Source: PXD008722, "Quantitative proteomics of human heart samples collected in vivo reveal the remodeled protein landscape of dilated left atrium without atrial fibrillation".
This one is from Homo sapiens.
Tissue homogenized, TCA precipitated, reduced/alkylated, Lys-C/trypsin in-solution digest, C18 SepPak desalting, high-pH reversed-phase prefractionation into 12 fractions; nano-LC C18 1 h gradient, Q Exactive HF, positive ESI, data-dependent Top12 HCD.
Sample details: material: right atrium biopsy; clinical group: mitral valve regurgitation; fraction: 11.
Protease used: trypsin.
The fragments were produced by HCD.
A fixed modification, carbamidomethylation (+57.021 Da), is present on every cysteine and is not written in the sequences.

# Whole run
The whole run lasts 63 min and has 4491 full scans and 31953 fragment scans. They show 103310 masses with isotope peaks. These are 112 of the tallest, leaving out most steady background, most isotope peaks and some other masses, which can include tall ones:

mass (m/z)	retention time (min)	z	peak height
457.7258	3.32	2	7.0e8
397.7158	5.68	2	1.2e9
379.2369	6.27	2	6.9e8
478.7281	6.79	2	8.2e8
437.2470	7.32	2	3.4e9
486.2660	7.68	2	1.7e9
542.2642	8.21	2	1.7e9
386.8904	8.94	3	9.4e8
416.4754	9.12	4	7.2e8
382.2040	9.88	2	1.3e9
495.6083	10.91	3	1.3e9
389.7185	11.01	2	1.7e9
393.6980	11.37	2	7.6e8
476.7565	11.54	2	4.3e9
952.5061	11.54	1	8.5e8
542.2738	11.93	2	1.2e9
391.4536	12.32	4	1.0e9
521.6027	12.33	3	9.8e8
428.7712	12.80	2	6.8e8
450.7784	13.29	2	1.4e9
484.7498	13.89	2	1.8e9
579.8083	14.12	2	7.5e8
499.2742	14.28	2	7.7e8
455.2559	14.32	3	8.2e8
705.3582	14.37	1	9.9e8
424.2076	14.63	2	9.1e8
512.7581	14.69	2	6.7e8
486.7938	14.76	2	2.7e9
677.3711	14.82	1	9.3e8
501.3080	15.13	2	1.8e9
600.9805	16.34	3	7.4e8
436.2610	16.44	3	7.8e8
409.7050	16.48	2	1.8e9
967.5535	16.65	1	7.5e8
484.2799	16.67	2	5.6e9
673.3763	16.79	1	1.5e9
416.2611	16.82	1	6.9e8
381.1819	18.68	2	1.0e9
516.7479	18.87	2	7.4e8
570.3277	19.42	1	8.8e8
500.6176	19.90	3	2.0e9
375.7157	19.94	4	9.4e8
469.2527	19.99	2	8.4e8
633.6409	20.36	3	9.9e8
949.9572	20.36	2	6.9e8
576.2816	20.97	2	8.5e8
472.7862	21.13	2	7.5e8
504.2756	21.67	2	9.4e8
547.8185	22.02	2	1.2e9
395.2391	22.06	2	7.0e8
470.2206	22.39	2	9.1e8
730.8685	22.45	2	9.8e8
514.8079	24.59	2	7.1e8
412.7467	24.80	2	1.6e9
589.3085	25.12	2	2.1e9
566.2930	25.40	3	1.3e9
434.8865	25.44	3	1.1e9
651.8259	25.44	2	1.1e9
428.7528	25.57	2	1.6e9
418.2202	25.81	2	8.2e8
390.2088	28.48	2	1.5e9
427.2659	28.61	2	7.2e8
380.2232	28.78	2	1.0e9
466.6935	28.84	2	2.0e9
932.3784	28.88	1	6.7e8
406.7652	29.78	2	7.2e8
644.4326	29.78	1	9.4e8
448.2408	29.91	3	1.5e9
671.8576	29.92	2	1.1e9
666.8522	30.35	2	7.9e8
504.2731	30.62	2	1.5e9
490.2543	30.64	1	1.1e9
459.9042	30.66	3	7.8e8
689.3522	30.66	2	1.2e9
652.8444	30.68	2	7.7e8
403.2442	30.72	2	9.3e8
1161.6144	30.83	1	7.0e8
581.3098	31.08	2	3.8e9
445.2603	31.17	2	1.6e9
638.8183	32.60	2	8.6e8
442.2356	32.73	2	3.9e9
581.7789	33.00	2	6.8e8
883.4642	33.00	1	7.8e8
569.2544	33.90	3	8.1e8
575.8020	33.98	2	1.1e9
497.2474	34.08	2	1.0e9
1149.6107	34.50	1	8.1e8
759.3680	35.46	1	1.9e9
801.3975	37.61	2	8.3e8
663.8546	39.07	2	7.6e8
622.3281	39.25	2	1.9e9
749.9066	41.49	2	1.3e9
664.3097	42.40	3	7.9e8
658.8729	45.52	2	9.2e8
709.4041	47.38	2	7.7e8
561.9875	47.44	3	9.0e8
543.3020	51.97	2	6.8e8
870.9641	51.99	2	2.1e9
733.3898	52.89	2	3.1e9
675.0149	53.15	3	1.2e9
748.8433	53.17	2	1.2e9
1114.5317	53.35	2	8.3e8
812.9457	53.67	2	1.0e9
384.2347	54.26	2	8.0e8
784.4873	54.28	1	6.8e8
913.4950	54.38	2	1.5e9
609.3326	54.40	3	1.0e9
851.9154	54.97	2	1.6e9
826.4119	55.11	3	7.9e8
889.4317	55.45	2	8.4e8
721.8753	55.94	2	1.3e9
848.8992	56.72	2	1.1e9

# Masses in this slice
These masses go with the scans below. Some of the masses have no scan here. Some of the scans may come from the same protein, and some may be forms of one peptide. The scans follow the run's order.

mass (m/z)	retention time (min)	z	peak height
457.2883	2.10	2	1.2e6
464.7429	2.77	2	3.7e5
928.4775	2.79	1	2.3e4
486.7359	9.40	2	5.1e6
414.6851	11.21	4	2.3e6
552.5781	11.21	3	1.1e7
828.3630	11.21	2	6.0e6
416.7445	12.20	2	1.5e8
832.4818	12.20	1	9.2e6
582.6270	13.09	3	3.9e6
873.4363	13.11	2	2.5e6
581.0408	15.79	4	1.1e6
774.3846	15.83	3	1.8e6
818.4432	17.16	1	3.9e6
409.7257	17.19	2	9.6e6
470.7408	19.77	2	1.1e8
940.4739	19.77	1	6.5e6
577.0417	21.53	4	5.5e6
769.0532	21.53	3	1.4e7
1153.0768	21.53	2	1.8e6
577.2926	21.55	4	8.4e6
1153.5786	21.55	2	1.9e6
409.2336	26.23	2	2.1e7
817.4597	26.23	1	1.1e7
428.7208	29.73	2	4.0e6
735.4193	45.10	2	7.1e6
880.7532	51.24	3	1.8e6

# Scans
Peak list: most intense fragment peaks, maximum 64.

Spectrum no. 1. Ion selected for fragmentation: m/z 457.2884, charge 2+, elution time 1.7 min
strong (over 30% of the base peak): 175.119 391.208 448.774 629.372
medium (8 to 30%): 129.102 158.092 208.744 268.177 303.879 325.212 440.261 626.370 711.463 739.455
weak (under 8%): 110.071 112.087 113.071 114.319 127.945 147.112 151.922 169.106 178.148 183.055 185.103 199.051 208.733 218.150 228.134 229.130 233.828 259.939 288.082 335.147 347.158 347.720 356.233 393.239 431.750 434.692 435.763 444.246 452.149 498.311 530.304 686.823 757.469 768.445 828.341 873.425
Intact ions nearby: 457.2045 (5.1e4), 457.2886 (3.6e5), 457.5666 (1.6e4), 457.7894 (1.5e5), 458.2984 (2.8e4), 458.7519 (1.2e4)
Top candidate: KRVNQLR [firm]
Interpreted peaks: {"Imm-R-NH3": 112.087, "y1-NH3": 158.092, "y1": 175.119, "b2-NH3": 268.177, "y6++": 393.239, "parent-NH3++": 448.774, "b4": 498.311, "y4": 530.304, "b5": 626.370, "y5": 629.372, "a6": 711.463, "b6": 739.455, "y6-NH3": 768.445}

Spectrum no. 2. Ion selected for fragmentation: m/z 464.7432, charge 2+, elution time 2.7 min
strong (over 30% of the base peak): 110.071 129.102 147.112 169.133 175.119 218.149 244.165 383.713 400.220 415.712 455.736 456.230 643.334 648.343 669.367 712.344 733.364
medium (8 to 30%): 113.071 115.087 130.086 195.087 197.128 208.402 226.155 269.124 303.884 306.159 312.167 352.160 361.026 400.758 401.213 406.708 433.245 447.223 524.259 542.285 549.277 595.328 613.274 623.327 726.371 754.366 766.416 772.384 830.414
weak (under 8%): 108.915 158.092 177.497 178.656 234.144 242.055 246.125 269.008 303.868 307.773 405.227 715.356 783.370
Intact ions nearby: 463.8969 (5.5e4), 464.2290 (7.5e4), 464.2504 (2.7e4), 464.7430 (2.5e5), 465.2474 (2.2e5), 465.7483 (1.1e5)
Top candidate: Q[Deamidated]RTHVMR [firm]
Interpreted peaks: {"Imm-H": 110.071, "y1-NH3": 158.092, "y1": 175.119, "b2-NH3": 269.124, "y2": 306.159, "b5++": 312.167, "y6++": 400.220, "y3": 405.227, "parent-H2O++": 455.736, "parent-NH3++": 456.230, "b4": 524.259, "y4": 542.285, "a5": 595.328, "b5": 623.327, "y5": 643.334, "a6": 726.371, "b6": 754.366}

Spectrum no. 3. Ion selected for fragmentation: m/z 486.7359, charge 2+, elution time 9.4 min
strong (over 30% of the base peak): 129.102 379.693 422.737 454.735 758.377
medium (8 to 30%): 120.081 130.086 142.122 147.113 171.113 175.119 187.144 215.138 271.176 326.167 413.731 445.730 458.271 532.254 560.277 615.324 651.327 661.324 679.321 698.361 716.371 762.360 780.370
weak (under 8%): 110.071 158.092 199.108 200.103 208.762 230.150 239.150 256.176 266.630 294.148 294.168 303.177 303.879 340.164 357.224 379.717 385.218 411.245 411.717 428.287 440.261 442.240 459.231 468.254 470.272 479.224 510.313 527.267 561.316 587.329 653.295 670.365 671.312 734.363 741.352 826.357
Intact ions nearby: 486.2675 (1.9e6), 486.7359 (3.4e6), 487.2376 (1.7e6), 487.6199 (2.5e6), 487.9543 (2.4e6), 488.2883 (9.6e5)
Top candidate: VREM[Oxidation]FM[Oxidation]K [firm]
Interpreted peaks: {"Imm-F": 120.081, "y1-H2O": 129.102, "y1-NH3": 130.086, "y1": 147.113, "y2-CH4SO": 230.150, "b2-NH3": 239.150, "b2": 256.176, "b4++": 266.630, "y2": 294.148, "b5++": 340.164, "a3": 357.224, "b3": 385.218, "parent-CH4SO++": 454.735, "b4-CH4SO": 468.254, "b4": 532.254, "b5-CH4SO": 615.324, "a5": 651.327, "y5-CH4SO": 653.295, "b5": 679.321, "b6-CH4SO": 762.360, "b6": 826.357}

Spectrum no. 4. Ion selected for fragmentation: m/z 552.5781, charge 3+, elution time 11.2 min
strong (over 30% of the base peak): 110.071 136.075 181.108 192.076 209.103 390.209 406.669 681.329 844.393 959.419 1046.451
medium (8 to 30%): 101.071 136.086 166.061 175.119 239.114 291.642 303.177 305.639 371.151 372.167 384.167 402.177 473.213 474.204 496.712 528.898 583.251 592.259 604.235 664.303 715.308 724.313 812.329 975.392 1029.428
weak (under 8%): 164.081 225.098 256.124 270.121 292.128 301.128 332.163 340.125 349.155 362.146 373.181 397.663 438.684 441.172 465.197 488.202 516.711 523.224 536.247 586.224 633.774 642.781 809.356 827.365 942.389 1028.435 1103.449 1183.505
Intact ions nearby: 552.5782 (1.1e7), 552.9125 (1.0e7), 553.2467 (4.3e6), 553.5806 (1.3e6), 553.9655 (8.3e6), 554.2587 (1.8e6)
Top candidate: AHYTHSDYQYSQR [firm]
Interpreted peaks: {"Imm-Q": 101.071, "Imm-H": 110.071, "Imm-Y": 136.075, "y1": 175.119, "a2": 181.108, "b2": 209.103, "internal-HS": 225.098, "internal-TH": 239.114, "internal-YQ": 292.128, "internal-HY": 301.128, "y2": 303.177, "b5++": 305.639, "y5-H2O++": 332.163, "internal-HSD": 340.125, "b6++": 349.155, "b3": 372.167, "y3-NH3": 373.181, "internal-HYT-H2O": 384.167, "y3": 390.209, "b7-H2O++": 397.663, "internal-HYT": 402.177, "b7++": 406.669, "internal-THSD": 441.172, "b4": 473.213, "b8++": 488.202, "y12+++": 528.898, "y4-NH3": 536.247, "y9-H2O++": 583.251, "y9++": 592.259, "y10++": 642.781, "y5-NH3": 664.303, "y5": 681.329, "y11-H2O++": 715.308, "y11++": 724.313, "b7": 812.329, "y6-NH3": 827.365, "y6": 844.393, "y7-NH3": 942.389, "y7": 959.419, "b8": 975.392, "y8-H2O": 1028.435, "y8-NH3": 1029.428, "y8": 1046.451, "b9": 1103.449, "y9": 1183.505}

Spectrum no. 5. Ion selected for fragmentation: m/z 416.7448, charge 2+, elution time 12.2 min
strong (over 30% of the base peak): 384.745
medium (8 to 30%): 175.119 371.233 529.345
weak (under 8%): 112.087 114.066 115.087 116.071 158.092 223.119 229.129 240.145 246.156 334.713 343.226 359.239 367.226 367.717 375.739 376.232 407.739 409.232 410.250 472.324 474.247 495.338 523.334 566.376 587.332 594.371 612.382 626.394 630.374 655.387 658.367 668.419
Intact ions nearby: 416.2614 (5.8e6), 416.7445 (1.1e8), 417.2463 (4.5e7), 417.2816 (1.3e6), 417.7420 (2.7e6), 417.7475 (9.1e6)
Top candidate: M[Oxidation]RGLLAR [good]
Interpreted peaks: {"Imm-R-NH3": 112.087, "y1-NH3": 158.092, "y1": 175.119, "y2-NH3": 229.129, "b2-CH4SO": 240.145, "y2": 246.156, "y6-NH3++": 334.713, "y6++": 343.226, "y3": 359.239, "parent-CH4SO++": 384.745, "parent-H2O++": 407.739, "b4-CH4SO": 410.250, "y4": 472.324, "b4": 474.247, "b5-CH4SO": 523.334, "y5": 529.345, "b5": 587.332, "b6-CH4SO": 594.371, "a6": 630.374, "b6": 658.367, "y6-NH3": 668.419}

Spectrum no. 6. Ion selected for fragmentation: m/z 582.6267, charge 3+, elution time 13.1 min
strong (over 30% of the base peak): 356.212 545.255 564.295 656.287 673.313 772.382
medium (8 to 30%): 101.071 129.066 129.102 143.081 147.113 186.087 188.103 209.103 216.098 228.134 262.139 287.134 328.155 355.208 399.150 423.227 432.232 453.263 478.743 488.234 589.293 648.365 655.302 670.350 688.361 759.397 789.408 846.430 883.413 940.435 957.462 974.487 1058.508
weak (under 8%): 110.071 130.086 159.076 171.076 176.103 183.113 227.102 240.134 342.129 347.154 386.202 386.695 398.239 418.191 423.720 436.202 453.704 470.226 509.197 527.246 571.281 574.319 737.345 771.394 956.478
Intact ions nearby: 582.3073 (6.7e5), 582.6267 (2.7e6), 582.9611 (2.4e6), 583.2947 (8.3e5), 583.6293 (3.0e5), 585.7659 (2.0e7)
Top candidate: NTSKGTVTGQVQGPEDK [firm]
Interpreted peaks: {"Imm-Q": 101.071, "y1-H2O": 129.102, "y1-NH3": 130.086, "y1": 147.113, "internal-GT": 159.076, "internal-GQ": 186.087, "a2": 188.103, "b2": 216.098, "internal-PE": 227.102, "internal-QV": 228.134, "y2": 262.139, "internal-TGQ": 287.134, "y6-H2O++": 328.155, "internal-PED": 342.129, "b8-H2O++": 386.202, "y7++": 386.695, "internal-GPED": 399.150, "b9++": 423.720, "y4-H2O": 470.226, "b10-H2O++": 478.743, "y4": 488.234, "y5-H2O": 527.246, "y5": 545.255, "b6-H2O": 571.281, "b6": 589.293, "y6-H2O": 655.302, "y6-NH3": 656.287, "b7-H2O": 670.350, "y6": 673.313, "b7": 688.361, "b8-H2O": 771.394, "y7": 772.382, "b8": 789.408, "b9": 846.430, "y8-NH3": 883.413, "y9-NH3": 940.435, "b10-H2O": 956.478, "y9": 957.462, "b10": 974.487, "y10": 1058.508}

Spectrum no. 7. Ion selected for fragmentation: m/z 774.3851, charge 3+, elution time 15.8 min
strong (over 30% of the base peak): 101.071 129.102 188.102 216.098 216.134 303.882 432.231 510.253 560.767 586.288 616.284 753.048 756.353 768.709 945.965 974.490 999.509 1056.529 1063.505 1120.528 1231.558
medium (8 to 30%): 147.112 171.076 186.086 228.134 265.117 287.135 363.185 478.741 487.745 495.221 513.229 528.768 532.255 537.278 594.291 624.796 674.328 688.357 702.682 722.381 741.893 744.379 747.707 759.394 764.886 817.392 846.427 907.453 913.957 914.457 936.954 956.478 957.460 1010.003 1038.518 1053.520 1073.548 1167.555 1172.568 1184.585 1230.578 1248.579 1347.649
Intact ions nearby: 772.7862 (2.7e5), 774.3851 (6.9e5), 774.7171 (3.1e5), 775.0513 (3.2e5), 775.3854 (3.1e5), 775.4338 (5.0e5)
Relative to scan 6, this peptide measures about 575.28 Da heavier. The peaks in common include scan 6's b2, b7, b9, b10 and y1. Moved by the same mass, divided by the ion's charge: scan 6's y4 to 1063.505 (y9 here), y5 to 1120.528 (y10 here), y6 to 1248.579 (y11 here), y7 to 1347.649 (y12 here), y7++ to 674.328 (y12++ here).
Top candidate: NTSKGTVTGQVQGPEDKVNSM[Oxidation]K [firm]
Interpreted peaks: {"Imm-Q": 101.071, "y1-H2O": 129.102, "y1": 147.112, "internal-GQ": 186.086, "a2": 188.102, "b2": 216.098, "internal-SK": 216.134, "internal-QV": 228.134, "internal-TGQ": 287.135, "b10-H2O++": 478.741, "b10++": 487.745, "y4": 495.221, "b11-NH3++": 528.768, "y9++": 532.255, "b11++": 537.278, "y10++": 560.767, "y5": 594.291, "y11-NH3++": 616.284, "y11++": 624.796, "y12++": 674.328, "b7": 688.357, "y20+++": 702.682, "y6": 722.381, "parent-CH4SO+++": 753.048, "parent-NH3+++": 768.709, "y15++": 817.392, "b9": 846.427, "b18++": 913.957, "b18++ M+1": 914.457, "y18-H2O++": 936.954, "y18++": 945.965, "b10-H2O": 956.478, "b10-NH3": 957.460, "b10": 974.490, "y9-CH4SO": 999.509, "y19++": 1010.003, "y20++": 1053.520, "b11-NH3": 1056.529, "y9": 1063.505, "b11": 1073.548, "y10": 1120.528, "b12-NH3": 1184.585, "y11-H2O": 1230.578, "y11-NH3": 1231.558, "y11": 1248.579, "y12": 1347.649}

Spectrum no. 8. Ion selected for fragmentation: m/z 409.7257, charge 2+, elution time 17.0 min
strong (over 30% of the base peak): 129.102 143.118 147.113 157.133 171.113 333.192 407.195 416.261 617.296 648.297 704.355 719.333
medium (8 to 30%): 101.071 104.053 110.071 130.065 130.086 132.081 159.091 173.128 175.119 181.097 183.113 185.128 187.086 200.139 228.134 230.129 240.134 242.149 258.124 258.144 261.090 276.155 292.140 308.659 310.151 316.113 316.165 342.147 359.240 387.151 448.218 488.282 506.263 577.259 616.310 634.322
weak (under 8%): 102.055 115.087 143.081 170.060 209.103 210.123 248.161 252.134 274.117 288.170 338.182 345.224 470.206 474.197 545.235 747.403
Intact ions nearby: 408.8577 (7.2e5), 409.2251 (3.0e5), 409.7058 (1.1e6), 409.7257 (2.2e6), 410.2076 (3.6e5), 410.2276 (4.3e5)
Top candidate: ALQVMEK [firm]
Interpreted peaks: {"Imm-Q": 101.071, "Imm-E": 102.055, "Imm-M": 104.053, "y1-H2O": 129.102, "y1-NH3": 130.086, "y1": 147.113, "a2": 157.133, "b2": 185.128, "y2-H2O": 258.144, "y2": 276.155, "y5-H2O++": 308.659, "y3": 407.195, "y4": 506.263, "y5-H2O": 616.310, "y5-NH3": 617.296, "y5": 634.322, "y6": 747.403}
Likely interfering peptide: VAAEDWK, charge 2, m/z 409.71; its peaks: b2 171.113, b3 242.149, y2 333.192, y3 448.218, y4 577.259, y5 648.297, y6 719.333

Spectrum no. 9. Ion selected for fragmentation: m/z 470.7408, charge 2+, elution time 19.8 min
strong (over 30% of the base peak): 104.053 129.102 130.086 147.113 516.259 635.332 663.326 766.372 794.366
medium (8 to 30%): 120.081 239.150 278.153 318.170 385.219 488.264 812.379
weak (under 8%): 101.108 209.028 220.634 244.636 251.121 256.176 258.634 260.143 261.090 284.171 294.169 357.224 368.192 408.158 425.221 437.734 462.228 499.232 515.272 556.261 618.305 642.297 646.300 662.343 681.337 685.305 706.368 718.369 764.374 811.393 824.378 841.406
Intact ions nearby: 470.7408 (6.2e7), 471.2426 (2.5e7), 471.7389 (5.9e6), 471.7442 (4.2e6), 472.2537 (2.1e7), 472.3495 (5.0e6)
Relative to scan 3, this peptide measures about 31.99 Da lighter. Shared peaks include that scan's b2, b3 and y1. Moved by the same mass: scan 3's b6 to 794.366.
Top candidate: VREMFMK [firm]
Interpreted peaks: {"Imm-K": 101.108, "Imm-M": 104.053, "Imm-F": 120.081, "y1-H2O": 129.102, "y1-NH3": 130.086, "y1": 147.113, "b2-NH3": 239.150, "b2": 256.176, "b4++": 258.634, "y2-H2O": 260.143, "internal-EM": 261.090, "y2": 278.153, "a3": 357.224, "b3-NH3": 368.192, "b3": 385.219, "internal-EMF": 408.158, "y3": 425.221, "parent-NH3++": 462.228, "a4": 488.264, "b4-NH3": 499.232, "b4": 516.259, "y4": 556.261, "a5": 635.332, "b5-NH3": 646.300, "b5": 663.326, "y5": 685.305, "a6": 766.372, "b6": 794.366, "y6-NH3": 824.378, "y6": 841.406}

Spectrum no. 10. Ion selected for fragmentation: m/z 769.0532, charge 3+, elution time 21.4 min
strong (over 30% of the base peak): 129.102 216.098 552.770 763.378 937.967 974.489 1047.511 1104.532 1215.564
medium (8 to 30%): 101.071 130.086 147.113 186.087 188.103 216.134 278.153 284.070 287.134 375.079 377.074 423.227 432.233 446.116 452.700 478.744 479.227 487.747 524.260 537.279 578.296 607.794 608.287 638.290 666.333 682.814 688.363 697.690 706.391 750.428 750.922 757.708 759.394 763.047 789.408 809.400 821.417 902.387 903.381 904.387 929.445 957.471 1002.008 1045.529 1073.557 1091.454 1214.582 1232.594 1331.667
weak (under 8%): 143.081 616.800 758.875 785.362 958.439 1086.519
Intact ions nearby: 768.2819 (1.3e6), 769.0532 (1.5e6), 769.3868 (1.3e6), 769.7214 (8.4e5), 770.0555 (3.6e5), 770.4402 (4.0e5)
Relative to scan 7, the neutral mass is about 16.00 Da lighter. The peaks in common include that scan's b2, b7, b10, b10++, b11, b11++ and y1. Shifted by that mass, divided by the ion's charge: that scan's y4 to 479.227, y5 to 578.296, y6 to 706.391, y9 to 1047.511, y9++ to 524.260.
Top candidate: NTSKGTVTGQVQGPEDKVNSMK [firm]
Interpreted peaks: {"Imm-Q": 101.071, "y1-H2O": 129.102, "y1-NH3": 130.086, "y1": 147.113, "internal-GQ": 186.087, "a2": 188.103, "b2": 216.098, "internal-SK": 216.134, "y2": 278.153, "internal-TGQ": 287.134, "b10-H2O++": 478.744, "y4": 479.227, "b10++": 487.747, "y9++": 524.260, "b11++": 537.279, "y10++": 552.770, "y5": 578.296, "y11-H2O++": 607.794, "y11-NH3++": 608.287, "y11++": 616.800, "y12++": 666.333, "b7": 688.363, "y6": 706.391, "y14++": 758.875, "parent-H2O+++": 763.047, "parent-NH3+++": 763.378, "b8": 789.408, "y15++": 809.400, "y7": 821.417, "y18-NH3++": 929.445, "y18++": 937.967, "b10": 974.489, "y19++": 1002.008, "y20++": 1045.529, "y9": 1047.511, "b11": 1073.557, "y10-H2O": 1086.519, "y10": 1104.532, "y11-H2O": 1214.582, "y11-NH3": 1215.564, "y11": 1232.594, "y12": 1331.667}

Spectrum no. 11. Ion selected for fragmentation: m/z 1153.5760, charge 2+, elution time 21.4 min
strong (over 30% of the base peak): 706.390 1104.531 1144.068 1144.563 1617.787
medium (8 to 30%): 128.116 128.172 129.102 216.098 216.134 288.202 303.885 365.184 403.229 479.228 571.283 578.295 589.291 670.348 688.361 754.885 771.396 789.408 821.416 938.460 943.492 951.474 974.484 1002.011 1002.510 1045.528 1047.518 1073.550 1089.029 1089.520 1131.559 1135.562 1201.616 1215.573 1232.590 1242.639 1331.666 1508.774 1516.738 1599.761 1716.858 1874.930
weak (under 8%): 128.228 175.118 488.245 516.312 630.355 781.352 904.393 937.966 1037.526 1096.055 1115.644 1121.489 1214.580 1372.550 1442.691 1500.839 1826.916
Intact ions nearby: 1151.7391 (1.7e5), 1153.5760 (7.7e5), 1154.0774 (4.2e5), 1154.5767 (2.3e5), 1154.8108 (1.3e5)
Top candidate: NTSKGTVTGQVQGPEDKVNSMK picked at isotope +1 [firm]
Interpreted peaks: {"y1-H2O": 129.102, "b2": 216.098, "internal-SK": 216.134, "y3": 365.184, "y4": 479.228, "b5": 488.245, "b6-H2O": 571.283, "y5": 578.295, "b6": 589.291, "b7-H2O": 670.348, "b7": 688.361, "y6": 706.390, "b8-H2O": 771.396, "b8": 789.408, "y7": 821.416, "y18++": 937.966, "y18++ M+1": 938.460, "b10": 974.484, "y19++": 1002.011, "y19++ M+1": 1002.510, "y20++": 1045.528, "y9": 1047.518, "b11": 1073.550, "y21++": 1096.055, "y10": 1104.531, "parent-H2O++": 1144.068, "parent-NH3++": 1144.563, "b12": 1201.616, "y11-H2O": 1214.580, "y11-NH3": 1215.573, "y11": 1232.590, "y12": 1331.666, "y13-NH3": 1442.691, "y14": 1516.738, "b16": 1599.761, "y15": 1617.787, "y16": 1716.858, "b18": 1826.916, "y18": 1874.930}

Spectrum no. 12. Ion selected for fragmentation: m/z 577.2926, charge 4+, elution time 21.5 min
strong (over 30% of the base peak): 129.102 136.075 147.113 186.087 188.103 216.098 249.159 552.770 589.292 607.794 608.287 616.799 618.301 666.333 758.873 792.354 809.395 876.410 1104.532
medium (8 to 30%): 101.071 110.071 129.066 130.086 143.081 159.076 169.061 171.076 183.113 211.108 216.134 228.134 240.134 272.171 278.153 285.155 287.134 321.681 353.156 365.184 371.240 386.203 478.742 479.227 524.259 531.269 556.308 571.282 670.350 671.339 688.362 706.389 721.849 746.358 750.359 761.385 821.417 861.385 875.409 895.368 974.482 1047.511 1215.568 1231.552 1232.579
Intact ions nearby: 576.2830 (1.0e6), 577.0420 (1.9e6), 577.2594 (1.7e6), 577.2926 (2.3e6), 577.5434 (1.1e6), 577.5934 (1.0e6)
Top candidate: NTSKGTVTGQVQGPEDKVNSMK picked at isotope +1 [firm]
Interpreted peaks: {"Imm-Q": 101.071, "y1-H2O": 129.102, "y1-NH3": 130.086, "y1": 147.113, "internal-GT": 159.076, "internal-GQ": 186.087, "a2": 188.103, "b2": 216.098, "internal-SK": 216.134, "internal-QV": 228.134, "y2": 278.153, "internal-GQV": 285.155, "internal-TGQ": 287.134, "y3": 365.184, "b8-H2O++": 386.203, "b10-H2O++": 478.742, "y4": 479.227, "y9++": 524.259, "y10++": 552.770, "b6-H2O": 571.282, "b6": 589.292, "y11-H2O++": 607.794, "y11-NH3++": 608.287, "y11++": 616.799, "y12++": 666.333, "b7-H2O": 670.350, "b7-NH3": 671.339, "b7": 688.362, "y6": 706.389, "y13-NH3++": 721.849, "y14-NH3++": 750.359, "y14++": 758.873, "y15++": 809.395, "y7": 821.417, "b10": 974.482, "y9": 1047.511, "y10": 1104.532, "y11-NH3": 1215.568}

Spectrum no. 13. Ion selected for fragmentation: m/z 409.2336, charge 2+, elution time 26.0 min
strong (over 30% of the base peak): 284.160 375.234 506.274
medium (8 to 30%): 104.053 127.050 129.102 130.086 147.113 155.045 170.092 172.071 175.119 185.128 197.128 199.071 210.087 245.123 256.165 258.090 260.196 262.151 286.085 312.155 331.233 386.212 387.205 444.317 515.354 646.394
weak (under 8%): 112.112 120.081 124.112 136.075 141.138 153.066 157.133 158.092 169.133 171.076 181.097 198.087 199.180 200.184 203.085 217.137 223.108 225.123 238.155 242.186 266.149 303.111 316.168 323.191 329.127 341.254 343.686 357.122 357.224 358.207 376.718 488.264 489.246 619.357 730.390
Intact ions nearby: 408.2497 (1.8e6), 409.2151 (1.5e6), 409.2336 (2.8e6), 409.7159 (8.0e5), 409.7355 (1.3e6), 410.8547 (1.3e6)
Top candidate: GNMALAIK [firm]
Interpreted peaks: {"Imm-M": 104.053, "y1-H2O": 129.102, "y1-NH3": 130.086, "y1": 147.113, "b2-NH3": 155.045, "b2": 172.071, "y2-H2O": 242.186, "internal-ALA": 256.165, "y2": 260.196, "b3-NH3": 286.085, "b3": 303.111, "internal-MAL": 316.168, "y3": 331.233, "b4-NH3": 357.122, "internal-MALA": 387.205, "y4": 444.317, "y5": 515.354, "y6": 646.394}

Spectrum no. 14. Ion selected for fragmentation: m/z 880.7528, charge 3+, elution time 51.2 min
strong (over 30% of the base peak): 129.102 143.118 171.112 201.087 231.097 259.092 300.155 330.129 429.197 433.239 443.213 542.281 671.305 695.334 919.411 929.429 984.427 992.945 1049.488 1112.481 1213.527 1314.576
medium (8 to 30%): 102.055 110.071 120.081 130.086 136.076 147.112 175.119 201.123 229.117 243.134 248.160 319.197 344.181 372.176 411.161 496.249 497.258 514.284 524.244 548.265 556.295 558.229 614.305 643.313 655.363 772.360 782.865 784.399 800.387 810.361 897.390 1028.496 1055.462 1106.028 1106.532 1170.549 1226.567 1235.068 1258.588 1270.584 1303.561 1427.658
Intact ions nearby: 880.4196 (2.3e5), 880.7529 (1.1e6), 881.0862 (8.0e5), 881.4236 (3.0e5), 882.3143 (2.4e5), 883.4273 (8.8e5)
Top candidate: unidentified

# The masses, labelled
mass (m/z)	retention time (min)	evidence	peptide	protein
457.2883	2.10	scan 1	KRVNQLR	PKP2
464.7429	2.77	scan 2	Q[Deamidated]RTHVMR	NDUFA6
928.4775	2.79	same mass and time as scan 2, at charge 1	Q[Deamidated]RTHVMR	NDUFA6
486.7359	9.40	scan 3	VREM[Oxidation]FM[Oxidation]K	NDUFA6
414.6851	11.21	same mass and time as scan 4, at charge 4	AHYTHSDYQYSQR	PKP2
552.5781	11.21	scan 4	AHYTHSDYQYSQR	PKP2
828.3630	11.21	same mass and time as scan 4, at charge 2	AHYTHSDYQYSQR	PKP2
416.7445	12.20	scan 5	M[Oxidation]RGLLAR	COX6C
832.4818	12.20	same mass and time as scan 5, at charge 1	M[Oxidation]RGLLAR	COX6C
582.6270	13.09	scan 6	NTSKGTVTGQVQGPEDK	ACYP2
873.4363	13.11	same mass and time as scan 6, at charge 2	NTSKGTVTGQVQGPEDK	ACYP2
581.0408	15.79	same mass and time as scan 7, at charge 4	NTSKGTVTGQVQGPEDKVNSM[Oxidation]K	ACYP2
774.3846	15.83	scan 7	NTSKGTVTGQVQGPEDKVNSM[Oxidation]K	ACYP2
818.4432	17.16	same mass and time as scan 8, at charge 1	ALQVMEK	MRPS27
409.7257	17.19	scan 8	ALQVMEK	MRPS27
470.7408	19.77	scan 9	VREMFMK	NDUFA6
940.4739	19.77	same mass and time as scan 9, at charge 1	VREMFMK	NDUFA6
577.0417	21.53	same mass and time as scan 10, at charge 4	NTSKGTVTGQVQGPEDKVNSMK	ACYP2
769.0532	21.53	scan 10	NTSKGTVTGQVQGPEDKVNSMK	ACYP2
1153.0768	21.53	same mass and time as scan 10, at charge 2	NTSKGTVTGQVQGPEDKVNSMK	ACYP2
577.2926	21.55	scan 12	NTSKGTVTGQVQGPEDKVNSMK picked at isotope +1	ACYP2
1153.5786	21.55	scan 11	NTSKGTVTGQVQGPEDKVNSMK picked at isotope +1	ACYP2
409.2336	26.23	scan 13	GNMALAIK	HSDL2
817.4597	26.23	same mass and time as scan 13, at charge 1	GNMALAIK	HSDL2
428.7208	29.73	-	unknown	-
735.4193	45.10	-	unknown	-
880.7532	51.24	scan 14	unknown	-

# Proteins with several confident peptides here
- Scans 1 and 4: 2 peptides of Plakophilin-2 (PKP2, Q99959). These scans cover residues 159-171 and 389-395 of its 881 residues.
- Scans 2, 3 and 9: 2 peptides of NADH dehydrogenase [ubiquinone] 1 alpha subcomplex subunit 6 (NDUFA6, P56556). These scans cover residues 63-69 and 99-105 of its 128 residues.
- Scans 6, 7, 10, 11 and 12: 2 peptides of Acylphosphatase-2 (ACYP2, P14621). These scans cover residues 42-63 of its 99 residues.